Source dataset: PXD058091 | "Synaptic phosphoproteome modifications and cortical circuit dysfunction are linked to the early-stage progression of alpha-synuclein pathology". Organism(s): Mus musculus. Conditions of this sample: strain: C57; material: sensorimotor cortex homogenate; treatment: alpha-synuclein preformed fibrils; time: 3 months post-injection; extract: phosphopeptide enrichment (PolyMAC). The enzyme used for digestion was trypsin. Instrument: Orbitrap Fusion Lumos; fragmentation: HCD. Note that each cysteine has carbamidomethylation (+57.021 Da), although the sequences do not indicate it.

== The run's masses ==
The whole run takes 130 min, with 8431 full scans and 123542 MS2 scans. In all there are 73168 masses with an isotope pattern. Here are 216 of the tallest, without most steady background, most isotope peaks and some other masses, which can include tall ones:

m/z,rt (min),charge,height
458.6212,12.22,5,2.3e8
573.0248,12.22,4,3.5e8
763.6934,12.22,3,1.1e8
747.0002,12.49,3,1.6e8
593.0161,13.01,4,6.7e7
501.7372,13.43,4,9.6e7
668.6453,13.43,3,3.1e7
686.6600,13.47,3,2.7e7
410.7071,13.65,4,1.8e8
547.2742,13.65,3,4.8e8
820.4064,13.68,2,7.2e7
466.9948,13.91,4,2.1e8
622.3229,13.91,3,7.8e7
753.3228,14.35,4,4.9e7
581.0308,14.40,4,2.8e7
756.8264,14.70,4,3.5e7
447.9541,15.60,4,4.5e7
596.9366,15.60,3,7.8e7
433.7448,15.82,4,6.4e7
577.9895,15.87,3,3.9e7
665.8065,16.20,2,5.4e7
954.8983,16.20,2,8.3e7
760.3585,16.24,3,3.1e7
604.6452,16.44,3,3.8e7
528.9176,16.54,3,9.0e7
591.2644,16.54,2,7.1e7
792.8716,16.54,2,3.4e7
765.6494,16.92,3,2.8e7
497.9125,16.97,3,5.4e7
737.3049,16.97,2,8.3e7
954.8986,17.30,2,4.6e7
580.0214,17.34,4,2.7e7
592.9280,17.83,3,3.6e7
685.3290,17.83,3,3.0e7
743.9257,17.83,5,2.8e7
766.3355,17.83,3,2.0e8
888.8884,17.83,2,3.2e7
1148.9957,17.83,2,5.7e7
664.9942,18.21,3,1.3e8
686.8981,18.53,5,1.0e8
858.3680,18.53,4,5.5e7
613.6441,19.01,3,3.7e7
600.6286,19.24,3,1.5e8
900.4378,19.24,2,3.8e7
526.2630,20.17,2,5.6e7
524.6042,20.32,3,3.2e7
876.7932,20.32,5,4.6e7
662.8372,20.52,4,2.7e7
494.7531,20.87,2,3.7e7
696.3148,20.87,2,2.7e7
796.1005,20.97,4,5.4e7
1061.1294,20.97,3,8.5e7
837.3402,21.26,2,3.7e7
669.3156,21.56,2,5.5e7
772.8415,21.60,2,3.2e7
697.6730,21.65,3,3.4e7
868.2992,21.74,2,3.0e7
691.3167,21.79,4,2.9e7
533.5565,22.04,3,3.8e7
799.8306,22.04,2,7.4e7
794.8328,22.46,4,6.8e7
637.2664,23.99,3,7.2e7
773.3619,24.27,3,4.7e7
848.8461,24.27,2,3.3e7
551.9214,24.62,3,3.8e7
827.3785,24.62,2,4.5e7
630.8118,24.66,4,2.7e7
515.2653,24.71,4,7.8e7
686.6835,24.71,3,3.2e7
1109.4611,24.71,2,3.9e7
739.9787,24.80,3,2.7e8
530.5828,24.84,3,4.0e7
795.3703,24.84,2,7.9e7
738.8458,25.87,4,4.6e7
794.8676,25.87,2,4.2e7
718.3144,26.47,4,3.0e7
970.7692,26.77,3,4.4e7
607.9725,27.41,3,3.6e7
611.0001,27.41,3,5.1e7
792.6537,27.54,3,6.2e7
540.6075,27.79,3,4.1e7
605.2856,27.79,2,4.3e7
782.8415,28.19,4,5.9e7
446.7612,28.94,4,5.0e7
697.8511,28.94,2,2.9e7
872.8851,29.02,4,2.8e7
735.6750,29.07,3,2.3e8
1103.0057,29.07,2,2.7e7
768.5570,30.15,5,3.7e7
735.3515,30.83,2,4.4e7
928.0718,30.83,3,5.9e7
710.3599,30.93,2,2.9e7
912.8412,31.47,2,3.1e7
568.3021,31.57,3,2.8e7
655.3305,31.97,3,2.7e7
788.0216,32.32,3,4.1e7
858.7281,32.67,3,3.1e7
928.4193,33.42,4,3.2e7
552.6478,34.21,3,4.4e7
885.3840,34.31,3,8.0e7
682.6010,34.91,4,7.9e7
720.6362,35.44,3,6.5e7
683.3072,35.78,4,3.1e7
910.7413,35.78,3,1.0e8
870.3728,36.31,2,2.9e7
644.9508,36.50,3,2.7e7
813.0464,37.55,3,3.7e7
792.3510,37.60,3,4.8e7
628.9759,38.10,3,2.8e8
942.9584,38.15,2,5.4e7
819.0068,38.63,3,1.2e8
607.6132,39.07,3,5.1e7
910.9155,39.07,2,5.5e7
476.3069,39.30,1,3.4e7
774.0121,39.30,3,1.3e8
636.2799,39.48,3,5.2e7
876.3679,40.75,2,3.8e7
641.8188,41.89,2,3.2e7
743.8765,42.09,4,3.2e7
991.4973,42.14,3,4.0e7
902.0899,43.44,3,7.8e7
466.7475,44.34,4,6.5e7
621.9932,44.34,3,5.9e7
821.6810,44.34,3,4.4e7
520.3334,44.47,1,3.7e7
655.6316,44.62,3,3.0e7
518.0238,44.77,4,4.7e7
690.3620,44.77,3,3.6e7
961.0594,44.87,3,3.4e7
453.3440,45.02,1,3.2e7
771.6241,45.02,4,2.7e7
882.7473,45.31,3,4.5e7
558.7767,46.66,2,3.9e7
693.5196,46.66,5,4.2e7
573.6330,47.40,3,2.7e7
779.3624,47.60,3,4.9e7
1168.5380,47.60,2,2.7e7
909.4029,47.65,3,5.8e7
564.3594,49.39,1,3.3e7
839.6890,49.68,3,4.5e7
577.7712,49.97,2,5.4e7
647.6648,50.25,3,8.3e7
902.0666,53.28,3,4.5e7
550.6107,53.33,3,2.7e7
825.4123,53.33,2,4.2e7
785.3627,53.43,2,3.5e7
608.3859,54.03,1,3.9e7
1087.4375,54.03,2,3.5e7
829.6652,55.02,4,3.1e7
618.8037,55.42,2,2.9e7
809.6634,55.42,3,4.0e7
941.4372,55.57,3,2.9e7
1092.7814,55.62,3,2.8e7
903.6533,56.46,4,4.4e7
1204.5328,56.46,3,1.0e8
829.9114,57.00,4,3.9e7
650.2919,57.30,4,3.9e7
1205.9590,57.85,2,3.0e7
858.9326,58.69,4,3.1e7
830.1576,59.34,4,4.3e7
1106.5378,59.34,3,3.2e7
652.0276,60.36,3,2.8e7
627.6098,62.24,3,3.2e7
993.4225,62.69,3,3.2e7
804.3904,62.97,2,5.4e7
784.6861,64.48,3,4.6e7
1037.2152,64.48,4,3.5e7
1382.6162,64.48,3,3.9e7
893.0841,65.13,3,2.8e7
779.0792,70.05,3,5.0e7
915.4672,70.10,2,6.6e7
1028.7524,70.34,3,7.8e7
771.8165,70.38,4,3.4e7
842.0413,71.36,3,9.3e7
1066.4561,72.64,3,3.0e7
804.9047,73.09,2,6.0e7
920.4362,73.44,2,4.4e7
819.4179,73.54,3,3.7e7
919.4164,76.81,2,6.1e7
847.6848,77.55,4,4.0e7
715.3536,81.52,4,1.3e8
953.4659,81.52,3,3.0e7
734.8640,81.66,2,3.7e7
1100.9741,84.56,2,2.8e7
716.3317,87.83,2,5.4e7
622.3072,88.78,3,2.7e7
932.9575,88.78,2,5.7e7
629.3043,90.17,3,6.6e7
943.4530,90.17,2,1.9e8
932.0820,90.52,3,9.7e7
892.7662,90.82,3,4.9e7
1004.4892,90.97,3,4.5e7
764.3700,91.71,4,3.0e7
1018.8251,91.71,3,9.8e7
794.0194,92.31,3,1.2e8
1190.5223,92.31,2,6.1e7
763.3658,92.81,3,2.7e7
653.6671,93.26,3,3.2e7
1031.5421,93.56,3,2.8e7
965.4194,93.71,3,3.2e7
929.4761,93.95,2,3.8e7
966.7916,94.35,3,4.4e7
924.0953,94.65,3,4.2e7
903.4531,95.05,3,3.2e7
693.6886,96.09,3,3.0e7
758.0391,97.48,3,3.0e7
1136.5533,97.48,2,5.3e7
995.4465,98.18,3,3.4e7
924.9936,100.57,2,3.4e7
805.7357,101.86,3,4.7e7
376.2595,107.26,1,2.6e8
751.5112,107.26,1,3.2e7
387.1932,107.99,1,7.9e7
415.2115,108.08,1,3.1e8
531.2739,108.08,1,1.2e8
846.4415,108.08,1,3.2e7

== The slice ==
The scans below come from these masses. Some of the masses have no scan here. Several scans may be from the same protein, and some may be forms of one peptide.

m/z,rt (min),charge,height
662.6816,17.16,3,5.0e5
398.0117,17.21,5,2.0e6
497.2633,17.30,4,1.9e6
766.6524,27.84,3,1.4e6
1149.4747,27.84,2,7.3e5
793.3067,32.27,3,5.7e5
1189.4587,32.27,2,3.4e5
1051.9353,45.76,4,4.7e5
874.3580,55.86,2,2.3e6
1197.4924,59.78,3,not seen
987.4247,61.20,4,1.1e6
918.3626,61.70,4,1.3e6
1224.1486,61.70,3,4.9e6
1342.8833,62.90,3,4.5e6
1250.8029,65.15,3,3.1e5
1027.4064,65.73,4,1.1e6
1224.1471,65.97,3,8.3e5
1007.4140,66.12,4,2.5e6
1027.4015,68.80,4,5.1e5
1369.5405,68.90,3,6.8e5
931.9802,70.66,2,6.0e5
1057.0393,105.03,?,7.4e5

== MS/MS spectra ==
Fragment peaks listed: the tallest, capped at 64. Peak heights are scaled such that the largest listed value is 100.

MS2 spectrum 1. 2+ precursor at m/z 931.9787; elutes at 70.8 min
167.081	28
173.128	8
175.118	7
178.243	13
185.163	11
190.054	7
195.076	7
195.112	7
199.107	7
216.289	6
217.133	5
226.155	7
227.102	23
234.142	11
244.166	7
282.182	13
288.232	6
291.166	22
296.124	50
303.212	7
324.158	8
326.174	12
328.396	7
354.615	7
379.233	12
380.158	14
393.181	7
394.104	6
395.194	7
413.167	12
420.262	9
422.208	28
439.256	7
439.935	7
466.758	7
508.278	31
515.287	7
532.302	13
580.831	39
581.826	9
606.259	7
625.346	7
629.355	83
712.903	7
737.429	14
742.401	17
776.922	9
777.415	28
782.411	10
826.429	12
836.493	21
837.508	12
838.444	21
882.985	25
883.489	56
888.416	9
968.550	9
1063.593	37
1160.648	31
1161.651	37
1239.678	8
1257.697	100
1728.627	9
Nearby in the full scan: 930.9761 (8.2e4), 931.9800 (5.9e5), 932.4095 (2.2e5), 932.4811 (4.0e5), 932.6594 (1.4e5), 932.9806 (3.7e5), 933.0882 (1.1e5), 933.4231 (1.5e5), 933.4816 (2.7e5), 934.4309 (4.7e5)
Proposed sequence: LVS(+79.97)PEPPPKGFLVMGSK, probability 99%
Protein: Band 4.1-like protein 1 (Epb41l1, Q9Z2H5)
Fragment assignments:
167.081	28	n/a
173.128	8	n/a
175.118	7	n/a
178.243	13	n/a
185.163	11	a2
190.054	7	n/a
195.076	7	n/a
195.112	7	int. PP
199.107	7	int. PE-CO
216.289	6	n/a
217.133	5	n/a
226.155	7	int. PK
227.102	23	int. PE
234.142	11	y2
244.166	7	n/a
282.182	13	b3-H3PO4
288.232	6	n/a
291.166	22	y3
296.124	50	n/a
303.212	7	n/a
324.158	8	n/a
326.174	12	n/a
328.396	7	n/a
354.615	7	n/a
379.233	12	b4-H3PO4
380.158	14	b3
393.181	7	n/a
394.104	6	n/a
395.194	7	n/a
413.167	12	n/a
420.262	9	int. PPPK
422.208	28	y4
439.256	7	n/a
439.935	7	n/a
466.758	7	n/a
508.278	31	b5-H3PO4
515.287	7	n/a
532.302	13	y10 2+
580.831	39	y11 2+
581.826	9	n/a
606.259	7	b5
625.346	7	n/a
629.355	83	y12 2+
712.903	7	n/a
737.429	14	n/a
742.401	17	y14 2+
776.922	9	y15-H3PO4 2+
777.415	28	n/a
782.411	10	n/a
826.429	12	n/a
836.493	21	n/a
837.508	12	n/a
838.444	21	y8
882.985	25	p-H3PO4 2+
883.489	56	n/a
888.416	9	n/a
968.550	9	n/a
1063.593	37	y10
1160.648	31	y11
1161.651	37	y11 13C
1239.678	8	y12-H2O
1257.697	100	y12
1728.627	9	n/a

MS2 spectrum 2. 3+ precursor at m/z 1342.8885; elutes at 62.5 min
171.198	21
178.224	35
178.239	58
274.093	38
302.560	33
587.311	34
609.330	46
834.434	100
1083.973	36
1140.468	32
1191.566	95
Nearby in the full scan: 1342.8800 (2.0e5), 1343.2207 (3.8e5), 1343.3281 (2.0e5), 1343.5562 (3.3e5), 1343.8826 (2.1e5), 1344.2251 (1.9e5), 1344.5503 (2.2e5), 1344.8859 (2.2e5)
Proposed sequence: DLKGPSSQEDESGGLEDS(+79.97)PDRGACST(+79.97)PEMPQFESVK, probability 15%; alternatively DLKGPS(+79.97)SQEDESGGLEDSPDRGACST(+79.97)PEMPQFESVK, probability 5%; alternatively DLKGPSS(+79.97)QEDESGGLEDSPDRGACST(+79.97)PEMPQFESVK, probability 5%; alternatively DLKGPSSQEDESGGLEDS(+79.97)PDRGACS(+79.97)TPEMPQFESVK, probability 5%
Protein: Band 4.1-like protein 1 (Epb41l1, Q9Z2H5), if the peptide is right
Fragment assignments for the first candidate:
171.198	21	n/a
178.224	35	n/a
178.239	58	n/a
274.093	38	n/a
302.560	33	n/a
587.311	34	n/a
609.330	46	y5
834.434	100	y7
1083.973	36	n/a
1140.468	32	b21 2+
1191.566	95	y10

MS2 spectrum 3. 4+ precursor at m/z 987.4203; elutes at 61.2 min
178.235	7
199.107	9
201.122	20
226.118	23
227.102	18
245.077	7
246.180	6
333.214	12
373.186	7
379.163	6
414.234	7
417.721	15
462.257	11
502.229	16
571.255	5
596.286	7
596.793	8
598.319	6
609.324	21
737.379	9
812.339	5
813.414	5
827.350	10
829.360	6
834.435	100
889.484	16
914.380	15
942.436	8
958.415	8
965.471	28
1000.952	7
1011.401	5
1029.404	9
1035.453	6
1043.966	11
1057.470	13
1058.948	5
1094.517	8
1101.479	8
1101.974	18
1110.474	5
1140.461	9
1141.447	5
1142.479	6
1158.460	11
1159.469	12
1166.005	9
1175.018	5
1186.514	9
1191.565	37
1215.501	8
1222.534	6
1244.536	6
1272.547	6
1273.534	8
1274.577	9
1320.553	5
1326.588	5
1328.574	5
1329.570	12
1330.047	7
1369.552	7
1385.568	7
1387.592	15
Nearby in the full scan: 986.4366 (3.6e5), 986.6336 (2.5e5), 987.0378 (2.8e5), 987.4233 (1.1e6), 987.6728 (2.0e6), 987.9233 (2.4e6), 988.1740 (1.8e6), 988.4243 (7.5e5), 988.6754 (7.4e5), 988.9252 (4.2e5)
Proposed sequence: DLKGPSSQEDESGGLEDS(+79.97)PDRGACSTPEMPQFESVK, probability 55%; alternatively DLKGPSSQEDESGGLEDSPDRGACST(+79.97)PEMPQFESVK, probability 25%; alternatively DLKGPSSQEDESGGLEDSPDRGACS(+79.97)TPEMPQFESVK, probability 20%
Protein: Band 4.1-like protein 1 (Epb41l1, Q9Z2H5)
Fragment assignments for the first candidate:
178.235	7	n/a
199.107	9	b4-NH3 2+
201.122	20	a2
226.118	23	int. PQ
227.102	18	int. PE
245.077	7	int. ED
246.180	6	y2
333.214	12	y3
373.186	7	int. PQF
379.163	6	n/a
414.234	7	b4
417.721	15	y7 2+
462.257	11	y4
502.229	16	int. PQFE
571.255	5	n/a
596.286	7	y10 2+
596.793	8	y10 2+ 13C
598.319	6	b6
609.324	21	y5
737.379	9	y6
812.339	5	n/a
813.414	5	b8
827.350	10	n/a
829.360	6	n/a
834.435	100	y7
889.484	16	n/a
914.380	15	n/a
942.436	8	b9
958.415	8	n/a
965.471	28	y8
1000.952	7	n/a
1011.401	5	n/a
1029.404	9	n/a
1035.453	6	n/a
1043.966	11	n/a
1057.470	13	b10
1058.948	5	n/a
1094.517	8	y9
1101.479	8	n/a
1101.974	18	y19 2+
1110.474	5	y20-H3PO4 2+
1140.461	9	b21 2+
1141.447	5	n/a
1142.479	6	n/a
1158.460	11	n/a
1159.469	12	y20 2+
1166.005	9	n/a
1175.018	5	y21-H3PO4 2+
1186.514	9	b11
1191.565	37	y10
1215.501	8	y21-NH3 2+
1222.534	6	n/a
1244.536	6	n/a
1272.547	6	n/a
1273.534	8	b12
1274.577	9	n/a
1320.553	5	n/a
1326.588	5	n/a
1328.574	5	y24-H2O 2+
1329.570	12	b26-H3PO4 2+
1330.047	7	n/a
1369.552	7	b26-H2O 2+
1385.568	7	n/a
1387.592	15	b14

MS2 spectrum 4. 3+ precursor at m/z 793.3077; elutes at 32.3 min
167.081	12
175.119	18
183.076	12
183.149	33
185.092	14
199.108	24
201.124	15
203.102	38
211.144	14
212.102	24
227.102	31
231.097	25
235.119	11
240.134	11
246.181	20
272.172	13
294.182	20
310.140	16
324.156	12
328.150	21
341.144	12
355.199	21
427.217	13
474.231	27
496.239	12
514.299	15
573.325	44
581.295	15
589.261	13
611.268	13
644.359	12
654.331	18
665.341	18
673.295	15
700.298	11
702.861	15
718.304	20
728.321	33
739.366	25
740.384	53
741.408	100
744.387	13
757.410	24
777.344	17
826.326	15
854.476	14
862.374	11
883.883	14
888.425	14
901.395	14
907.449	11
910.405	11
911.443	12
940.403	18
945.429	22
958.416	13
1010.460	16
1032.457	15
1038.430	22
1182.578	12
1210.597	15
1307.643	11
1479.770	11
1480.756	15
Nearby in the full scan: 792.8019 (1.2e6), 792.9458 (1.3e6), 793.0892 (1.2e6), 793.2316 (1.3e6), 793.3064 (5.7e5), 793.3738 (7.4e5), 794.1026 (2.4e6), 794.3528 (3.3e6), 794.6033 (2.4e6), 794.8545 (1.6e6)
Proposed sequence: DLKGPS(+79.97)S(+79.97)QEDESGGLEDSPDR, probability 80%
Protein: Band 4.1-like protein 1 (Epb41l1, Q9Z2H5), if the peptide is right
Fragment assignments:
167.081	12	n/a
175.119	18	y1
183.076	12	n/a
183.149	33	n/a
185.092	14	n/a
199.108	24	b4-NH3 2+
201.124	15	a2
203.102	38	n/a
211.144	14	n/a
212.102	24	n/a
227.102	31	n/a
231.097	25	n/a
235.119	11	n/a
240.134	11	n/a
246.181	20	n/a
272.172	13	n/a
294.182	20	n/a
310.140	16	n/a
324.156	12	n/a
328.150	21	n/a
341.144	12	n/a
355.199	21	n/a
427.217	13	n/a
474.231	27	y4
496.239	12	n/a
514.299	15	n/a
573.325	44	n/a
581.295	15	n/a
589.261	13	y5
611.268	13	n/a
644.359	12	n/a
654.331	18	n/a
665.341	18	n/a
673.295	15	n/a
700.298	11	y6-H2O
702.861	15	n/a
718.304	20	y6
728.321	33	n/a
739.366	25	n/a
740.384	53	n/a
741.408	100	n/a
744.387	13	n/a
757.410	24	n/a
777.344	17	n/a
826.326	15	n/a
854.476	14	n/a
862.374	11	n/a
883.883	14	n/a
888.425	14	n/a
901.395	14	n/a
907.449	11	n/a
910.405	11	n/a
911.443	12	n/a
940.403	18	n/a
945.429	22	y9
958.416	13	n/a
1010.460	16	n/a
1032.457	15	y10
1038.430	22	n/a
1182.578	12	n/a
1210.597	15	n/a
1307.643	11	n/a
1479.770	11	n/a
1480.756	15	n/a

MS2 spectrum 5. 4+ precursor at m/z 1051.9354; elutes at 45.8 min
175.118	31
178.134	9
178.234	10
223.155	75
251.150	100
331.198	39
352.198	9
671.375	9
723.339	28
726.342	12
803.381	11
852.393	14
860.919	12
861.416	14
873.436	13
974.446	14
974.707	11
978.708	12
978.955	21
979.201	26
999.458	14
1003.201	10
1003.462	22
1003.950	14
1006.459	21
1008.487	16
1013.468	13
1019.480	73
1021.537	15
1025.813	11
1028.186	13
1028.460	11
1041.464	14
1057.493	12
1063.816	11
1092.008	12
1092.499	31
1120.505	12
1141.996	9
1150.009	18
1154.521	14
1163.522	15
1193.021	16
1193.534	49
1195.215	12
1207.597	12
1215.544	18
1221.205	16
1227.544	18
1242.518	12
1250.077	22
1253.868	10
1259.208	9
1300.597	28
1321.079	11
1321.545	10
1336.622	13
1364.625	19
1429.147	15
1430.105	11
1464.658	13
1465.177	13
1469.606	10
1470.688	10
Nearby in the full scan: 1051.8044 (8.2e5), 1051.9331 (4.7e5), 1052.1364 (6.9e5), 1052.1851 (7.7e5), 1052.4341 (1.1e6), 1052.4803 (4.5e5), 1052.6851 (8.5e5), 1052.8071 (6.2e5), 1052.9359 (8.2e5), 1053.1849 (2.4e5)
Proposed sequence: HLTQQDTRPAEQSLDMDDKDYS(+79.97)EADGLS(+79.97)ERTT(+79.97)PSK, probability 10%; alternatively HLTQQDTRPAEQSLDMDDKDY(+79.97)SEADGLS(+79.97)ERTT(+79.97)PSK, probability 10%; alternatively HLTQQDTRPAEQSLDMDDKDY(+79.97)S(+79.97)EADGLSERTT(+79.97)PSK, probability 5%
Protein: Band 4.1-like protein 1 (Epb41l1, Q9Z2H5), if the peptide is right
Fragment assignments for the first candidate:
175.118	31	n/a
178.134	9	n/a
178.234	10	n/a
223.155	75	a2
251.150	100	b2
331.198	39	y3
352.198	9	b3
671.375	9	n/a
723.339	28	b6
726.342	12	n/a
803.381	11	n/a
852.393	14	n/a
860.919	12	b15 2+
861.416	14	b15 2+ 13C
873.436	13	n/a
974.446	14	n/a
974.707	11	n/a
978.708	12	n/a
978.955	21	n/a
979.201	26	n/a
999.458	14	n/a
1003.201	10	n/a
1003.462	22	n/a
1003.950	14	n/a
1006.459	21	n/a
1008.487	16	n/a
1013.468	13	n/a
1019.480	73	n/a
1021.537	15	n/a
1025.813	11	n/a
1028.186	13	n/a
1028.460	11	n/a
1041.464	14	b18 2+
1057.493	12	n/a
1063.816	11	n/a
1092.008	12	n/a
1092.499	31	n/a
1120.505	12	n/a
1141.996	9	n/a
1150.009	18	n/a
1154.521	14	b20-NH3 2+
1163.522	15	n/a
1193.021	16	n/a
1193.534	49	n/a
1195.215	12	n/a
1207.597	12	n/a
1215.544	18	n/a
1221.205	16	n/a
1227.544	18	n/a
1242.518	12	n/a
1250.077	22	n/a
1253.868	10	n/a
1259.208	9	n/a
1300.597	28	n/a
1321.079	11	n/a
1321.545	10	n/a
1336.622	13	n/a
1364.625	19	n/a
1429.147	15	n/a
1430.105	11	n/a
1464.658	13	n/a
1465.177	13	n/a
1469.606	10	n/a
1470.688	10	n/a

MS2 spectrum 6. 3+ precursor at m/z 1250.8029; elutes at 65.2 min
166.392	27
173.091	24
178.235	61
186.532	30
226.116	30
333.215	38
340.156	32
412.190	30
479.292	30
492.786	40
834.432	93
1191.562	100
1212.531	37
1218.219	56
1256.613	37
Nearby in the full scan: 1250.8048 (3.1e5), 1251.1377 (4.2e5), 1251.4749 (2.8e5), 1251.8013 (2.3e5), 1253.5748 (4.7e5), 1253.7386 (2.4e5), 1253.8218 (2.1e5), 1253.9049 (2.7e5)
Proposed sequence: GPSS(+79.97)QEDESGGLEDS(+79.97)PDRGACST(+79.97)PEMPQFESVK, probability 5%; alternatively GPS(+79.97)SQEDESGGLEDS(+79.97)PDRGACST(+79.97)PEMPQFESVK, probability 5%; alternatively GPSSQEDES(+79.97)GGLEDS(+79.97)PDRGACST(+79.97)PEMPQFESVK, probability 5%; alternatively GPSSQEDESGGLEDS(+79.97)PDRGACS(+79.97)T(+79.97)PEMPQFESVK, probability 5%
Protein: Band 4.1-like protein 1 (Epb41l1, Q9Z2H5), if the peptide is right
Fragment assignments for the first candidate:
166.392	27	n/a
173.091	24	n/a
178.235	61	n/a
186.532	30	n/a
226.116	30	n/a
333.215	38	y3
340.156	32	n/a
412.190	30	n/a
479.292	30	n/a
492.786	40	n/a
834.432	93	y7
1191.562	100	y10
1212.531	37	n/a
1218.219	56	n/a
1256.613	37	n/a

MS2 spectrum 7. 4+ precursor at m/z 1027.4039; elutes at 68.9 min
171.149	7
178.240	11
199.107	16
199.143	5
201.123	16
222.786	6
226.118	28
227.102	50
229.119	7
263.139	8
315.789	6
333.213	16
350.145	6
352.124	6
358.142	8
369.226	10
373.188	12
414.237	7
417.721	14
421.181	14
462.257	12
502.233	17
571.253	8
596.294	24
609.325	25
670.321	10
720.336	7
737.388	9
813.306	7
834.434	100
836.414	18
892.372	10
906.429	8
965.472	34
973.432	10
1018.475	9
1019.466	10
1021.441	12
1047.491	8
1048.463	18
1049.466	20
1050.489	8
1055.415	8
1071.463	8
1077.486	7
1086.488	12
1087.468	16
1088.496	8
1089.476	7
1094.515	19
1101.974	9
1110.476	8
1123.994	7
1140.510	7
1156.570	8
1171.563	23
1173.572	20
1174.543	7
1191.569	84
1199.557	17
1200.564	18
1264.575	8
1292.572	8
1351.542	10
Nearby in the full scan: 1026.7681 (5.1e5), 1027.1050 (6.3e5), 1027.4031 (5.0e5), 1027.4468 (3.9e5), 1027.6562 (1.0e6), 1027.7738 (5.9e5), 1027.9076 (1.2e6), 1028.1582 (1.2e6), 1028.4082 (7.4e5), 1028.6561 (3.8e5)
Proposed sequence: DLKGPS(+79.97)S(+79.97)QEDESGGLEDS(+79.97)PDRGACSTPEMPQFESVK, probability 30%; alternatively DLKGPS(+79.97)SQEDES(+79.97)GGLEDS(+79.97)PDRGACSTPEMPQFESVK, probability 25%; alternatively DLKGPSS(+79.97)QEDES(+79.97)GGLEDS(+79.97)PDRGACSTPEMPQFESVK, probability 20%
Protein: Band 4.1-like protein 1 (Epb41l1, Q9Z2H5), if the peptide is right
Fragment assignments for the first candidate:
171.149	7	n/a
178.240	11	n/a
199.107	16	b4-NH3 2+
199.143	5	n/a
201.123	16	a2
222.786	6	n/a
226.118	28	int. PQ
227.102	50	int. PE
229.119	7	b2
263.139	8	n/a
315.789	6	n/a
333.213	16	y3
350.145	6	n/a
352.124	6	n/a
358.142	8	int. PEM
369.226	10	n/a
373.188	12	int. PQF
414.237	7	b4
417.721	14	y7 2+
421.181	14	n/a
462.257	12	y4
502.233	17	int. PQFE
571.253	8	n/a
596.294	24	y10 2+
609.325	25	y5
670.321	10	n/a
720.336	7	n/a
737.388	9	y6
813.306	7	n/a
834.434	100	y7
836.414	18	n/a
892.372	10	n/a
906.429	8	n/a
965.472	34	y8
973.432	10	n/a
1018.475	9	y18 2+
1019.466	10	n/a
1021.441	12	n/a
1047.491	8	n/a
1048.463	18	n/a
1049.466	20	n/a
1050.489	8	n/a
1055.415	8	n/a
1071.463	8	n/a
1077.486	7	y9-NH3
1086.488	12	n/a
1087.468	16	n/a
1088.496	8	n/a
1089.476	7	n/a
1094.515	19	y9
1101.974	9	y19 2+
1110.476	8	y20-H3PO4 2+
1123.994	7	n/a
1140.510	7	n/a
1156.570	8	n/a
1171.563	23	n/a
1173.572	20	y10-H2O
1174.543	7	y10-NH3
1191.569	84	y10
1199.557	17	n/a
1200.564	18	n/a
1264.575	8	n/a
1292.572	8	n/a
1351.542	10	n/a

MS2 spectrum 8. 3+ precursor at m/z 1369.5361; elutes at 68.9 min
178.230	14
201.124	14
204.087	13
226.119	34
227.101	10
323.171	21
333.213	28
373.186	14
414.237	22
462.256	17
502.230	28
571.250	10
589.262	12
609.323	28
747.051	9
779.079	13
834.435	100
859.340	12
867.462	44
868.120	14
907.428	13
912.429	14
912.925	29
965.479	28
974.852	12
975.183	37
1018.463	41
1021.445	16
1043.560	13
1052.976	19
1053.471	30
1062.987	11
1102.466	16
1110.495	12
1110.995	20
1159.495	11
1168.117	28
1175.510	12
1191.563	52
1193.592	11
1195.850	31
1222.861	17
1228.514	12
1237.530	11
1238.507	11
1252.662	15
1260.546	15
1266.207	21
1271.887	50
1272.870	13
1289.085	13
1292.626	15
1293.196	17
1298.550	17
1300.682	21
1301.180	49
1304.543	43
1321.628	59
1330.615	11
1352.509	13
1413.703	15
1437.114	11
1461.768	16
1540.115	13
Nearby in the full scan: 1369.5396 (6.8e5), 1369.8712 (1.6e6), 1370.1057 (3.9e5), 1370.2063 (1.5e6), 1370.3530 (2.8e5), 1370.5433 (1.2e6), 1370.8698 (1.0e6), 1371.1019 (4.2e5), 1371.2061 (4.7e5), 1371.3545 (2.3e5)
Proposed sequence: DLKGPS(+79.97)SQEDES(+79.97)GGLEDS(+79.97)PDRGACSTPEMPQFESVK, probability 30%; alternatively DLKGPSS(+79.97)QEDES(+79.97)GGLEDS(+79.97)PDRGACSTPEMPQFESVK, probability 25%; alternatively DLKGPS(+79.97)S(+79.97)QEDESGGLEDS(+79.97)PDRGACSTPEMPQFESVK, probability 25%
Protein: Band 4.1-like protein 1 (Epb41l1, Q9Z2H5)
Fragment assignments for the first candidate:
178.230	14	n/a
201.124	14	a2
204.087	13	n/a
226.119	34	n/a
227.101	10	n/a
323.171	21	n/a
333.213	28	y3
373.186	14	int. PQF
414.237	22	b4
462.256	17	y4
502.230	28	int. PQFE
571.250	10	n/a
589.262	12	int. PQFES
609.323	28	y5
747.051	9	n/a
779.079	13	n/a
834.435	100	y7
859.340	12	n/a
867.462	44	n/a
868.120	14	n/a
907.428	13	n/a
912.429	14	y16 2+
912.925	29	y16 2+ 13C
965.479	28	y8
974.852	12	n/a
975.183	37	n/a
1018.463	41	y18 2+
1021.445	16	n/a
1043.560	13	n/a
1052.976	19	y19-H3PO4 2+
1053.471	30	y19-H3PO4 2+ 13C
1062.987	11	n/a
1102.466	16	n/a
1110.495	12	y20-H3PO4 2+
1110.995	20	y20-H3PO4 2+ 13C
1159.495	11	y20 2+
1168.117	28	n/a
1175.510	12	n/a
1191.563	52	y10
1193.592	11	n/a
1195.850	31	n/a
1222.861	17	n/a
1228.514	12	n/a
1237.530	11	n/a
1238.507	11	n/a
1252.662	15	n/a
1260.546	15	n/a
1266.207	21	n/a
1271.887	50	n/a
1272.870	13	n/a
1289.085	13	n/a
1292.626	15	y11
1293.196	17	n/a
1298.550	17	n/a
1300.682	21	n/a
1301.180	49	n/a
1304.543	43	n/a
1321.628	59	n/a
1330.615	11	n/a
1352.509	13	n/a
1413.703	15	n/a
1437.114	11	n/a
1461.768	16	n/a
1540.115	13	n/a

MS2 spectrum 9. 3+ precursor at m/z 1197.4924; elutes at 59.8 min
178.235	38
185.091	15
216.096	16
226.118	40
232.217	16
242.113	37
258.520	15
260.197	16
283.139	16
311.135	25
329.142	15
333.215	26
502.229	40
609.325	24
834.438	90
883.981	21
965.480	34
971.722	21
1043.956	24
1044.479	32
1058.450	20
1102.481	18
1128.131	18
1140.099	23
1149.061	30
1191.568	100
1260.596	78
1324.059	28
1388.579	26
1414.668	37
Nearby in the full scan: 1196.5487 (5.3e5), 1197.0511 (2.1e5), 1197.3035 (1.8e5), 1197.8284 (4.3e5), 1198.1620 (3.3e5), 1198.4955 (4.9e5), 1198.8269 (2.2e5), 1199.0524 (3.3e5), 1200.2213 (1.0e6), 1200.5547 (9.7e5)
Proposed sequence: GPSSQEDESGGLEDSPDRGACST(+79.97)PEMPQFESVK, probability 55%; alternatively GPSSQEDESGGLEDSPDRGACS(+79.97)TPEMPQFESVK, probability 25%
Protein: Band 4.1-like protein 1 (Epb41l1, Q9Z2H5)
Fragment assignments for the first candidate:
178.235	38	n/a
185.091	15	n/a
216.096	16	n/a
226.118	40	n/a
232.217	16	n/a
242.113	37	b3
258.520	15	n/a
260.197	16	n/a
283.139	16	n/a
311.135	25	b4-H2O
329.142	15	b4
333.215	26	y3
502.229	40	int. PQFE
609.325	24	y5
834.438	90	y7
883.981	21	n/a
965.480	34	y8
971.722	21	n/a
1043.956	24	n/a
1044.479	32	n/a
1058.450	20	y18 2+
1102.481	18	n/a
1128.131	18	n/a
1140.099	23	n/a
1149.061	30	n/a
1191.568	100	y10
1260.596	78	n/a
1324.059	28	n/a
1388.579	26	n/a
1414.668	37	n/a

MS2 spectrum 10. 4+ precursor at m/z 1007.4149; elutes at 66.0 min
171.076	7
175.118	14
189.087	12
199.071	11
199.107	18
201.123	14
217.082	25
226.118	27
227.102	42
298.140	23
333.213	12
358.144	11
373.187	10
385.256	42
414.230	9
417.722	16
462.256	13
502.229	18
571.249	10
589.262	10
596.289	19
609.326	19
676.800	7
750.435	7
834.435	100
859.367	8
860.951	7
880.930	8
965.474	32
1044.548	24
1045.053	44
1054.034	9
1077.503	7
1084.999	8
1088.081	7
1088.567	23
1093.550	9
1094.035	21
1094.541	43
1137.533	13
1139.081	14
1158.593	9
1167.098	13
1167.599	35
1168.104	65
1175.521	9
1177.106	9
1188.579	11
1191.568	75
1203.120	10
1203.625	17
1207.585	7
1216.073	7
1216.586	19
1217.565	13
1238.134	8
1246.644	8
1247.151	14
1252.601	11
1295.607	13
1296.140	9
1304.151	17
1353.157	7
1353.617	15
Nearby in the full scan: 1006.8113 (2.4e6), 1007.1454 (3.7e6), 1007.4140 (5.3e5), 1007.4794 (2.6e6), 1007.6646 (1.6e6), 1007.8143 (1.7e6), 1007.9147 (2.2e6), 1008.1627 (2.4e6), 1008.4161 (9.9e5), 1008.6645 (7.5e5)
Proposed sequence: DLKGPS(+79.97)SQEDESGGLEDS(+79.97)PDRGACSTPEMPQFESVK, probability 15%; alternatively DLKGPSS(+79.97)QEDESGGLEDS(+79.97)PDRGACSTPEMPQFESVK, probability 10%; alternatively DLKGPS(+79.97)SQEDESGGLEDSPDRGACST(+79.97)PEMPQFESVK, probability 5%
Protein: Band 4.1-like protein 1 (Epb41l1, Q9Z2H5), if the peptide is right
Fragment assignments for the first candidate:
171.076	7	n/a
175.118	14	n/a
189.087	12	n/a
199.071	11	n/a
199.107	18	b4-NH3 2+
201.123	14	a2
217.082	25	n/a
226.118	27	n/a
227.102	42	n/a
298.140	23	n/a
333.213	12	y3
358.144	11	int. PEM
373.187	10	int. PQF
385.256	42	n/a
414.230	9	b4
417.722	16	y7 2+
462.256	13	y4
502.229	18	int. PQFE
571.249	10	n/a
589.262	10	int. PQFES
596.289	19	y10 2+
609.326	19	y5
676.800	7	n/a
750.435	7	n/a
834.435	100	y7
859.367	8	n/a
860.951	7	n/a
880.930	8	n/a
965.474	32	y8
1044.548	24	n/a
1045.053	44	n/a
1054.034	9	n/a
1077.503	7	n/a
1084.999	8	n/a
1088.081	7	n/a
1088.567	23	n/a
1093.550	9	n/a
1094.035	21	n/a
1094.541	43	n/a
1137.533	13	n/a
1139.081	14	n/a
1158.593	9	n/a
1167.098	13	n/a
1167.599	35	n/a
1168.104	65	n/a
1175.521	9	n/a
1177.106	9	n/a
1188.579	11	n/a
1191.568	75	y10
1203.120	10	n/a
1203.625	17	n/a
1207.585	7	n/a
1216.073	7	n/a
1216.586	19	n/a
1217.565	13	n/a
1238.134	8	n/a
1246.644	8	n/a
1247.151	14	n/a
1252.601	11	n/a
1295.607	13	n/a
1296.140	9	n/a
1304.151	17	n/a
1353.157	7	n/a
1353.617	15	n/a

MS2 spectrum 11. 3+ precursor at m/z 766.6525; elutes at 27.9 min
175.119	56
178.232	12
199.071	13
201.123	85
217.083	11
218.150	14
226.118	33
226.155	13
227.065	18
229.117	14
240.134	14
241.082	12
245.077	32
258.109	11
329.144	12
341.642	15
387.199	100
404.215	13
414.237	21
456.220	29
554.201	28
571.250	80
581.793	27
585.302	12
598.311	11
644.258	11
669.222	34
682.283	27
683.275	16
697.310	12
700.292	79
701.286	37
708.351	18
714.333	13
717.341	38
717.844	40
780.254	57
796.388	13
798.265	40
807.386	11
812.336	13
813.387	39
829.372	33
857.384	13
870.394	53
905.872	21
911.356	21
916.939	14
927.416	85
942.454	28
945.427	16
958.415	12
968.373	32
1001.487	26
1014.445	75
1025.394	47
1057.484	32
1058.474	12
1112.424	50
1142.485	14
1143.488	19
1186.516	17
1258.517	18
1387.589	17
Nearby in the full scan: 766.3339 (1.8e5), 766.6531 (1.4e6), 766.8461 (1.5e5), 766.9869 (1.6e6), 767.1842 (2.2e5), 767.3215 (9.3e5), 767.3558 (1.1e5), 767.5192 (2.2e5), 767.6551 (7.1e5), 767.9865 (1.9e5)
Proposed sequence: DLKGPSSQEDESGGLEDS(+79.97)PDR, probability 99%
Protein: Band 4.1-like protein 1 (Epb41l1, Q9Z2H5)
Fragment assignments:
175.119	56	y1
178.232	12	n/a
199.071	13	int. ES-H2O
201.123	85	a2
217.083	11	int. ES
218.150	14	n/a
226.118	33	n/a
226.155	13	n/a
227.065	18	int. ED-H2O
229.117	14	b2
240.134	14	n/a
241.082	12	n/a
245.077	32	int. ED
258.109	11	int. QE
329.144	12	int. GPSS
341.642	15	n/a
387.199	100	y3
404.215	13	n/a
414.237	21	b4
456.220	29	y4-H3PO4
554.201	28	y4
571.250	80	y5-H3PO4
581.793	27	n/a
585.302	12	n/a
598.311	11	b6
644.258	11	n/a
669.222	34	y5
682.283	27	n/a
683.275	16	n/a
697.310	12	n/a
700.292	79	y6-H3PO4
701.286	37	n/a
708.351	18	n/a
714.333	13	n/a
717.341	38	n/a
717.844	40	n/a
780.254	57	y6-H2O
796.388	13	b8-NH3
798.265	40	y6
807.386	11	n/a
812.336	13	n/a
813.387	39	y7-H3PO4
829.372	33	n/a
857.384	13	n/a
870.394	53	y8-H3PO4
905.872	21	n/a
911.356	21	y7
916.939	14	n/a
927.416	85	y9-H3PO4
942.454	28	b9
945.427	16	n/a
958.415	12	n/a
968.373	32	y8
1001.487	26	n/a
1014.445	75	y10-H3PO4
1025.394	47	y9
1057.484	32	b10
1058.474	12	n/a
1112.424	50	y10
1142.485	14	n/a
1143.488	19	y11-H3PO4
1186.516	17	b11
1258.517	18	y12-H3PO4
1387.589	17	b14

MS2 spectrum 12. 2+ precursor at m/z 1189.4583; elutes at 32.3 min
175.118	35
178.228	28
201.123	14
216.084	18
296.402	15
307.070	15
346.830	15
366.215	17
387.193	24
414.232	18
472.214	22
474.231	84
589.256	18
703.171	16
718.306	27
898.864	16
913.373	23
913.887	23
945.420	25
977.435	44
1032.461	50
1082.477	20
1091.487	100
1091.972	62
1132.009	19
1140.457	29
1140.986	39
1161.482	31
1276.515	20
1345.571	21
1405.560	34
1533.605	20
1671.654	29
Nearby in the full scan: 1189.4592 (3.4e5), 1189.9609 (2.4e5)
Relative to scan 11, this peptide measures about 79.97 Da heavier. Shared peaks include that scan's b4, y1 and y3.
Proposed sequence: DLKGPS(+79.97)S(+79.97)QEDESGGLEDSPDR, probability 99%
Protein: Band 4.1-like protein 1 (Epb41l1, Q9Z2H5)
Fragment assignments:
175.118	35	y1
178.228	28	n/a
201.123	14	a2
216.084	18	n/a
296.402	15	n/a
307.070	15	n/a
346.830	15	n/a
366.215	17	n/a
387.193	24	y3
414.232	18	b4
472.214	22	n/a
474.231	84	y4
589.256	18	y5
703.171	16	n/a
718.306	27	y6
898.864	16	n/a
913.373	23	n/a
913.887	23	n/a
945.420	25	y9
977.435	44	n/a
1032.461	50	y10
1082.477	20	n/a
1091.487	100	n/a
1091.972	62	n/a
1132.009	19	n/a
1140.457	29	p-H3PO4 2+
1140.986	39	n/a
1161.482	31	y11
1276.515	20	y12
1345.571	21	n/a
1405.560	34	y13
1533.605	20	y14
1671.654	29	n/a

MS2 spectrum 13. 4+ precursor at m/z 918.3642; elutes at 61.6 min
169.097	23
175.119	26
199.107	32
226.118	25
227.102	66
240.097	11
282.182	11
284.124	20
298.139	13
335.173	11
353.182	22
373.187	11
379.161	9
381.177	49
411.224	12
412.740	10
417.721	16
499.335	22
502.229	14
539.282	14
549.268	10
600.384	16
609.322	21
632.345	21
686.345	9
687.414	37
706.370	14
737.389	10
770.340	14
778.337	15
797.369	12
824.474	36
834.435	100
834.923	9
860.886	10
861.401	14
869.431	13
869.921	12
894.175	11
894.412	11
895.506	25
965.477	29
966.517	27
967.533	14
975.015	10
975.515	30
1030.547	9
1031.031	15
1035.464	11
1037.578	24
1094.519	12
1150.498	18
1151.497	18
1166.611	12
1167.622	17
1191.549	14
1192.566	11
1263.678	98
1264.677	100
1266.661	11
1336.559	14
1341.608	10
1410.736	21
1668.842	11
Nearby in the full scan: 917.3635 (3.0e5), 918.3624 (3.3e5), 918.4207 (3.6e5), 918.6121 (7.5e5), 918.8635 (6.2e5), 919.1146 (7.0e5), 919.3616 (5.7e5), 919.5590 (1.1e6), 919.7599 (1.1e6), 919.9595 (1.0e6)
Proposed sequence: GPSS(+79.97)QEDESGGLEDS(+79.97)PDRGACSTPEMPQFESVK, probability 15%; alternatively GPS(+79.97)SQEDESGGLEDS(+79.97)PDRGACSTPEMPQFESVK, probability 15%; alternatively GPSSQEDES(+79.97)GGLEDS(+79.97)PDRGACSTPEMPQFESVK, probability 10%
Protein: Band 4.1-like protein 1 (Epb41l1, Q9Z2H5), if the peptide is right
Fragment assignments for the first candidate:
169.097	23	n/a
175.119	26	n/a
199.107	32	n/a
226.118	25	n/a
227.102	66	n/a
240.097	11	n/a
282.182	11	n/a
284.124	20	n/a
298.139	13	n/a
335.173	11	n/a
353.182	22	n/a
373.187	11	n/a
379.161	9	n/a
381.177	49	n/a
411.224	12	n/a
412.740	10	n/a
417.721	16	y7 2+
499.335	22	n/a
502.229	14	n/a
539.282	14	n/a
549.268	10	n/a
600.384	16	n/a
609.322	21	y5
632.345	21	n/a
686.345	9	n/a
687.414	37	n/a
706.370	14	n/a
737.389	10	y6
770.340	14	y13 2+
778.337	15	n/a
797.369	12	n/a
824.474	36	n/a
834.435	100	y7
834.923	9	n/a
860.886	10	n/a
861.401	14	n/a
869.431	13	n/a
869.921	12	n/a
894.175	11	n/a
894.412	11	n/a
895.506	25	n/a
965.477	29	y8
966.517	27	n/a
967.533	14	n/a
975.015	10	n/a
975.515	30	n/a
1030.547	9	n/a
1031.031	15	n/a
1035.464	11	n/a
1037.578	24	n/a
1094.519	12	y9
1150.498	18	n/a
1151.497	18	n/a
1166.611	12	n/a
1167.622	17	n/a
1191.549	14	n/a
1192.566	11	n/a
1263.678	98	n/a
1264.677	100	n/a
1266.661	11	n/a
1336.559	14	n/a
1341.608	10	n/a
1410.736	21	n/a
1668.842	11	n/a

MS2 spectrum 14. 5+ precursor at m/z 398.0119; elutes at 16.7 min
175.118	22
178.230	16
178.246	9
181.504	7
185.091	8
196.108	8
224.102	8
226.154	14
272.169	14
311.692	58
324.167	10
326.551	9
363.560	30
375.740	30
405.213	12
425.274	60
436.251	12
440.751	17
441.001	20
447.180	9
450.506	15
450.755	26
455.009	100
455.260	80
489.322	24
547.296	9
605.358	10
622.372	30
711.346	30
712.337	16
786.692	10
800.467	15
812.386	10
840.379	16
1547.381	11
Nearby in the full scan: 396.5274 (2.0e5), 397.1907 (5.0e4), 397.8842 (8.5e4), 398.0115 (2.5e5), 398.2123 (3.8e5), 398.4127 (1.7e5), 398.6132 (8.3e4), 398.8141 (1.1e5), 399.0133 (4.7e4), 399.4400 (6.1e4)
Proposed sequence: AGLREGS(+79.97)EEKVKPPRPR, probability 90%
Protein: Band 4.1-like protein 1 (Epb41l1, Q9Z2H5)
Fragment assignments:
175.118	22	y1
178.230	16	n/a
178.246	9	n/a
181.504	7	n/a
185.091	8	n/a
196.108	8	n/a
224.102	8	n/a
226.154	14	n/a
272.169	14	y2
311.692	58	y5 2+
324.167	10	n/a
326.551	9	y8 3+
363.560	30	n/a
375.740	30	y6 2+
405.213	12	n/a
425.274	60	y7 2+
436.251	12	n/a
440.751	17	n/a
441.001	20	n/a
447.180	9	n/a
450.506	15	n/a
450.755	26	n/a
455.009	100	n/a
455.260	80	n/a
489.322	24	y8 2+
547.296	9	n/a
605.358	10	y5-NH3
622.372	30	y5
711.346	30	n/a
712.337	16	n/a
786.692	10	n/a
800.467	15	n/a
812.386	10	n/a
840.379	16	n/a
1547.381	11	n/a

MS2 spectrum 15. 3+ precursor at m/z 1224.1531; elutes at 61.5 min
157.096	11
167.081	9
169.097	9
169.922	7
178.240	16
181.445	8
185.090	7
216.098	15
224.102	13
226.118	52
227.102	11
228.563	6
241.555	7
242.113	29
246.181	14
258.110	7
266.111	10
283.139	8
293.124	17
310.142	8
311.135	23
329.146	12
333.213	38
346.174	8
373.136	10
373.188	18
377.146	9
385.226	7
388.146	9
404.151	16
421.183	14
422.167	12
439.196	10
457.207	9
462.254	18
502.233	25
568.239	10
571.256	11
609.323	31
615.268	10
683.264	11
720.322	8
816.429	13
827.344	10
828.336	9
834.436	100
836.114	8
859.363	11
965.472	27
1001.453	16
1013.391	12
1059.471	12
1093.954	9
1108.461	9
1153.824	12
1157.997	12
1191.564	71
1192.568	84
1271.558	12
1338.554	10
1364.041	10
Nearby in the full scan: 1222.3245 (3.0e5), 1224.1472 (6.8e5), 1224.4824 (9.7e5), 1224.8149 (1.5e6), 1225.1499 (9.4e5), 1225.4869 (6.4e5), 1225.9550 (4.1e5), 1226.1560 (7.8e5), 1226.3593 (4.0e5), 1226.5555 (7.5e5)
Proposed sequence: GPSSQEDESGGLEDS(+79.97)PDRGACST(+79.97)PEMPQFESVK, probability 30%; alternatively GPSSQEDES(+79.97)GGLEDS(+79.97)PDRGACSTPEMPQFESVK, probability 15%; alternatively GPSSQEDESGGLEDS(+79.97)PDRGACS(+79.97)TPEMPQFESVK, probability 15%; alternatively GPSSQEDES(+79.97)GGLEDSPDRGACST(+79.97)PEMPQFESVK, probability 10%
Protein: Band 4.1-like protein 1 (Epb41l1, Q9Z2H5), if the peptide is right
Fragment assignments for the first candidate:
157.096	11	int. PS-CO
167.081	9	int. PS-H2O
169.097	9	n/a
169.922	7	n/a
178.240	16	n/a
181.445	8	n/a
185.090	7	int. PS
216.098	15	int. SQ
224.102	13	b3-H2O
226.118	52	int. PQ
227.102	11	int. PE
228.563	6	n/a
241.555	7	n/a
242.113	29	b3
246.181	14	y2
258.110	7	int. QE
266.111	10	n/a
283.139	8	n/a
293.124	17	n/a
310.142	8	n/a
311.135	23	b4-H2O
329.146	12	b4
333.213	38	y3
346.174	8	n/a
373.136	10	int. QED
373.188	18	int. PQF
377.146	9	n/a
385.226	7	n/a
388.146	9	n/a
404.151	16	n/a
421.183	14	n/a
422.167	12	n/a
439.196	10	b5-H2O
457.207	9	b5
462.254	18	y4
502.233	25	n/a
568.239	10	b6-H2O
571.256	11	n/a
609.323	31	y5
615.268	10	n/a
683.264	11	b7-H2O
720.322	8	n/a
816.429	13	y7-H2O
827.344	10	n/a
828.336	9	n/a
834.436	100	y7
836.114	8	n/a
859.363	11	n/a
965.472	27	y8
1001.453	16	n/a
1013.391	12	b11-H2O
1059.471	12	n/a
1093.954	9	n/a
1108.461	9	n/a
1153.824	12	n/a
1157.997	12	n/a
1191.564	71	y10
1192.568	84	y10 13C
1271.558	12	n/a
1338.554	10	n/a
1364.041	10	n/a

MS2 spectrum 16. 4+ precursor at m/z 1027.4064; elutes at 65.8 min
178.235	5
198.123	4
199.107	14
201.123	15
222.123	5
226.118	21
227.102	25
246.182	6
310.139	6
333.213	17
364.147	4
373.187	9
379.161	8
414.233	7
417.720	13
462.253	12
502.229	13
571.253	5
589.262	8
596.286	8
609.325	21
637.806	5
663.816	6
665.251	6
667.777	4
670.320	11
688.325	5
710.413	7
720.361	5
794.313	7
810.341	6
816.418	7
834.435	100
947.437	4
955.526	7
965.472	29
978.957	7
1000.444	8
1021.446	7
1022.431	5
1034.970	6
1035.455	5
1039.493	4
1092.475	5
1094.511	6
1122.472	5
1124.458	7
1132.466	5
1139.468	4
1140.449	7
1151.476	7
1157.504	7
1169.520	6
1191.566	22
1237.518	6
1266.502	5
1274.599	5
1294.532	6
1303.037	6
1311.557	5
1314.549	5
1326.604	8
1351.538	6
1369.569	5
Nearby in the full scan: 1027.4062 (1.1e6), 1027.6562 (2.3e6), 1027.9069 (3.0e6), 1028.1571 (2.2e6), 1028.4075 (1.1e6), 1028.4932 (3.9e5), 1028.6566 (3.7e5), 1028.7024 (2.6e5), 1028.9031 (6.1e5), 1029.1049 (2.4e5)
Proposed sequence: DLKGPS(+79.97)SQEDESGGLEDS(+79.97)PDRGACST(+79.97)PEMPQFESVK, probability 25%; alternatively DLKGPSS(+79.97)QEDESGGLEDS(+79.97)PDRGACST(+79.97)PEMPQFESVK, probability 25%; alternatively DLKGPSSQEDES(+79.97)GGLEDS(+79.97)PDRGACST(+79.97)PEMPQFESVK, probability 5%
Protein: Band 4.1-like protein 1 (Epb41l1, Q9Z2H5), if the peptide is right
Fragment assignments for the first candidate:
178.235	5	n/a
198.123	4	int. PQ-CO
199.107	14	b4-NH3 2+
201.123	15	a2
222.123	5	n/a
226.118	21	int. PQ
227.102	25	int. PE
246.182	6	y2
310.139	6	n/a
333.213	17	y3
364.147	4	int. FES
373.187	9	int. PQF
379.161	8	n/a
414.233	7	b4
417.720	13	y7 2+
462.253	12	y4
502.229	13	int. PQFE
571.253	5	n/a
589.262	8	int. PQFES
596.286	8	y10 2+
609.325	21	y5
637.806	5	y11-H3PO4 2+
663.816	6	n/a
665.251	6	n/a
667.777	4	n/a
670.320	11	n/a
688.325	5	int. PQFESV
710.413	7	n/a
720.361	5	y6-NH3
794.313	7	n/a
810.341	6	y13 2+
816.418	7	y7-H2O
834.435	100	y7
947.437	4	n/a
955.526	7	n/a
965.472	29	y8
978.957	7	n/a
1000.444	8	n/a
1021.446	7	n/a
1022.431	5	b9
1034.970	6	n/a
1035.455	5	n/a
1039.493	4	n/a
1092.475	5	n/a
1094.511	6	y9
1122.472	5	n/a
1124.458	7	n/a
1132.466	5	n/a
1139.468	4	n/a
1140.449	7	n/a
1151.476	7	n/a
1157.504	7	n/a
1169.520	6	n/a
1191.566	22	y10
1237.518	6	n/a
1266.502	5	b11
1274.599	5	y11-H3PO4
1294.532	6	n/a
1303.037	6	n/a
1311.557	5	n/a
1314.549	5	n/a
1326.604	8	n/a
1351.538	6	n/a
1369.569	5	b14-H3PO4

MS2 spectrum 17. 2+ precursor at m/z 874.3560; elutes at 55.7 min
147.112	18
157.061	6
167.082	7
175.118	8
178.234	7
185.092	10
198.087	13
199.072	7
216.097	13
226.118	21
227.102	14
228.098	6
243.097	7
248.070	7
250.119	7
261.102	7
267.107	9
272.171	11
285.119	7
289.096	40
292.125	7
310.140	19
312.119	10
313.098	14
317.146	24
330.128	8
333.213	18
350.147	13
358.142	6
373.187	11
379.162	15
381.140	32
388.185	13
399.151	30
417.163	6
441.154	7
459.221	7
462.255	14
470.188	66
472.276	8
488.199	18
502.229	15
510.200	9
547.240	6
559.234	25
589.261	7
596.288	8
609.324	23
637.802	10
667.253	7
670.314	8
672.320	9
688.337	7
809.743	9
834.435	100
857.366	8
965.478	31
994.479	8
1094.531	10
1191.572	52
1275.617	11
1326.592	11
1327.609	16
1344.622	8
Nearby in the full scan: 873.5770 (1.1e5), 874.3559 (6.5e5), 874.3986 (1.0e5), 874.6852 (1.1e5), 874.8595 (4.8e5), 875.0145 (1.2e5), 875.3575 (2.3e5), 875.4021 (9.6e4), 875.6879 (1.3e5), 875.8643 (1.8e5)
Proposed sequence: GACST(+79.97)PEMPQFESVK, probability 90%; alternatively GACS(+79.97)TPEMPQFESVK, probability 10%
Protein: Band 4.1-like protein 1 (Epb41l1, Q9Z2H5)
Fragment assignments for the first candidate:
147.112	18	y1
157.061	6	n/a
167.082	7	n/a
175.118	8	n/a
178.234	7	n/a
185.092	10	n/a
198.087	13	n/a
199.072	7	n/a
216.097	13	n/a
226.118	21	n/a
227.102	14	n/a
228.098	6	n/a
243.097	7	n/a
248.070	7	n/a
250.119	7	n/a
261.102	7	a3
267.107	9	n/a
272.171	11	n/a
285.119	7	n/a
289.096	40	b3
292.125	7	n/a
310.140	19	n/a
312.119	10	n/a
313.098	14	n/a
317.146	24	n/a
330.128	8	n/a
333.213	18	y3
350.147	13	n/a
358.142	6	int. PEM
373.187	11	int. PQF
379.162	15	n/a
381.140	32	n/a
388.185	13	n/a
399.151	30	n/a
417.163	6	n/a
441.154	7	n/a
459.221	7	n/a
462.255	14	y4
470.188	66	n/a
472.276	8	n/a
488.199	18	n/a
502.229	15	int. PQFE
510.200	9	n/a
547.240	6	n/a
559.234	25	n/a
589.261	7	int. PQFES
596.288	8	y10 2+
609.324	23	y5
637.802	10	y11-H3PO4 2+
667.253	7	n/a
670.314	8	n/a
672.320	9	n/a
688.337	7	n/a
809.743	9	n/a
834.435	100	y7
857.366	8	n/a
965.478	31	y8
994.479	8	n/a
1094.531	10	n/a
1191.572	52	y10
1275.617	11	n/a
1326.592	11	n/a
1327.609	16	n/a
1344.622	8	n/a

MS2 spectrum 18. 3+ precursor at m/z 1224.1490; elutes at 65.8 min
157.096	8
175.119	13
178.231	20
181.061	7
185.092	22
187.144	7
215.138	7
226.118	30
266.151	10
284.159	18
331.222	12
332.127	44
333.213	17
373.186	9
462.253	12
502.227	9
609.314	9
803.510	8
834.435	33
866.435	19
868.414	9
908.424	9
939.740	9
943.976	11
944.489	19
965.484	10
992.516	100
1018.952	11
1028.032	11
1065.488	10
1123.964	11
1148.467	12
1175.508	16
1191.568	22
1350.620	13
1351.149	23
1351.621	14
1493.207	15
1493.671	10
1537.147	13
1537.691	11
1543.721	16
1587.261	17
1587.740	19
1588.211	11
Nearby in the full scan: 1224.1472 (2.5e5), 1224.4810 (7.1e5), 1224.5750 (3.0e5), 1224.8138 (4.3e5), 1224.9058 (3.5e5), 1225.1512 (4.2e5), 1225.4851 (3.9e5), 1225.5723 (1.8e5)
Proposed sequence: GPSSQEDESGGLEDS(+79.97)PDRGACST(+79.97)PEMPQFESVK, probability 10%; alternatively GPS(+79.97)SQEDESGGLEDSPDRGACST(+79.97)PEMPQFESVK, probability 5%; alternatively GPSS(+79.97)QEDESGGLEDSPDRGACST(+79.97)PEMPQFESVK, probability 5%; alternatively GPS(+79.97)SQEDESGGLEDS(+79.97)PDRGACSTPEMPQFESVK, probability 5%
Protein: Band 4.1-like protein 1 (Epb41l1, Q9Z2H5), if the peptide is right
Fragment assignments for the first candidate:
157.096	8	n/a
175.119	13	n/a
178.231	20	n/a
181.061	7	n/a
185.092	22	n/a
187.144	7	n/a
215.138	7	n/a
226.118	30	n/a
266.151	10	n/a
284.159	18	n/a
331.222	12	n/a
332.127	44	n/a
333.213	17	y3
373.186	9	n/a
462.253	12	y4
502.227	9	n/a
609.314	9	y5
803.510	8	n/a
834.435	33	y7
866.435	19	n/a
868.414	9	n/a
908.424	9	n/a
939.740	9	n/a
943.976	11	n/a
944.489	19	n/a
965.484	10	y8
992.516	100	n/a
1018.952	11	n/a
1028.032	11	n/a
1065.488	10	n/a
1123.964	11	n/a
1148.467	12	n/a
1175.508	16	n/a
1191.568	22	y10
1350.620	13	n/a
1351.149	23	n/a
1351.621	14	n/a
1493.207	15	n/a
1493.671	10	n/a
1537.147	13	n/a
1537.691	11	n/a
1543.721	16	n/a
1587.261	17	n/a
1587.740	19	n/a
1588.211	11	n/a

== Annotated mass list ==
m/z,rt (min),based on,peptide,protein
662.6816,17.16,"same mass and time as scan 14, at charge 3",AGLREGS(+79.97)EEKVKPPRPR,Epb41l1
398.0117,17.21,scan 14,AGLREGS(+79.97)EEKVKPPRPR,Epb41l1
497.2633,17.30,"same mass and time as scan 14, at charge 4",AGLREGS(+79.97)EEKVKPPRPR,Epb41l1
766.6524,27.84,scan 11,DLKGPSSQEDESGGLEDS(+79.97)PDR,Epb41l1
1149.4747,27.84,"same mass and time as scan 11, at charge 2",DLKGPSSQEDESGGLEDS(+79.97)PDR,Epb41l1
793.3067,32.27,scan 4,DLKGPS(+79.97)S(+79.97)QEDESGGLEDSPDR (uncertain),"Epb41l1, if the peptide is right"
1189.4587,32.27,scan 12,DLKGPS(+79.97)S(+79.97)QEDESGGLEDSPDR,Epb41l1
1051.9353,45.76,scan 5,HLTQQDTRPAEQSLDMDDKDYS(+79.97)EADGLS(+79.97)ERTT(+79.97)PSK (only a guess),"Epb41l1, if the peptide is right"
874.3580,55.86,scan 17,GACST(+79.97)PEMPQFESVK (site uncertain),Epb41l1
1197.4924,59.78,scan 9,GPSSQEDESGGLEDSPDRGACST(+79.97)PEMPQFESVK (site uncertain),Epb41l1
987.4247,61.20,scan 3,DLKGPSSQEDESGGLEDS(+79.97)PDRGACSTPEMPQFESVK (site uncertain),Epb41l1
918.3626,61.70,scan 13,GPSS(+79.97)QEDESGGLEDS(+79.97)PDRGACSTPEMPQFESVK (only a guess),"Epb41l1, if the peptide is right"
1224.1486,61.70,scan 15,GPSSQEDESGGLEDS(+79.97)PDRGACST(+79.97)PEMPQFESVK (only a guess),"Epb41l1, if the peptide is right"
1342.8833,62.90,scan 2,DLKGPSSQEDESGGLEDS(+79.97)PDRGACST(+79.97)PEMPQFESVK (only a guess),"Epb41l1, if the peptide is right"
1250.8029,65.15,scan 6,GPSS(+79.97)QEDESGGLEDS(+79.97)PDRGACST(+79.97)PEMPQFESVK (only a guess),"Epb41l1, if the peptide is right"
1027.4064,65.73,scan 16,DLKGPS(+79.97)SQEDESGGLEDS(+79.97)PDRGACST(+79.97)PEMPQFESVK (only a guess),"Epb41l1, if the peptide is right"
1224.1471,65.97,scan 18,GPSSQEDESGGLEDS(+79.97)PDRGACST(+79.97)PEMPQFESVK (only a guess),"Epb41l1, if the peptide is right"
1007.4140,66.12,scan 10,DLKGPS(+79.97)SQEDESGGLEDS(+79.97)PDRGACSTPEMPQFESVK (only a guess),"Epb41l1, if the peptide is right"
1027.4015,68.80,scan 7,DLKGPS(+79.97)S(+79.97)QEDESGGLEDS(+79.97)PDRGACSTPEMPQFESVK (only a guess),"Epb41l1, if the peptide is right"
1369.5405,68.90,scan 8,DLKGPS(+79.97)SQEDES(+79.97)GGLEDS(+79.97)PDRGACSTPEMPQFESVK (site uncertain),Epb41l1
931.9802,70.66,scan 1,LVS(+79.97)PEPPPKGFLVMGSK,Epb41l1
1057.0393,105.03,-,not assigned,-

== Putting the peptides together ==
- Scans 1, 3, 8, 9, 11, 12, 14 and 17: 6 peptides of Band 4.1-like protein 1 (Epb41l1, Q9Z2H5). These scans cover residues 376-392, 558-574 and 660-695 of its 879 residues. Scans 2, 4, 5, 6, 7, 10, 13, 15, 16 and 18 may belong here too.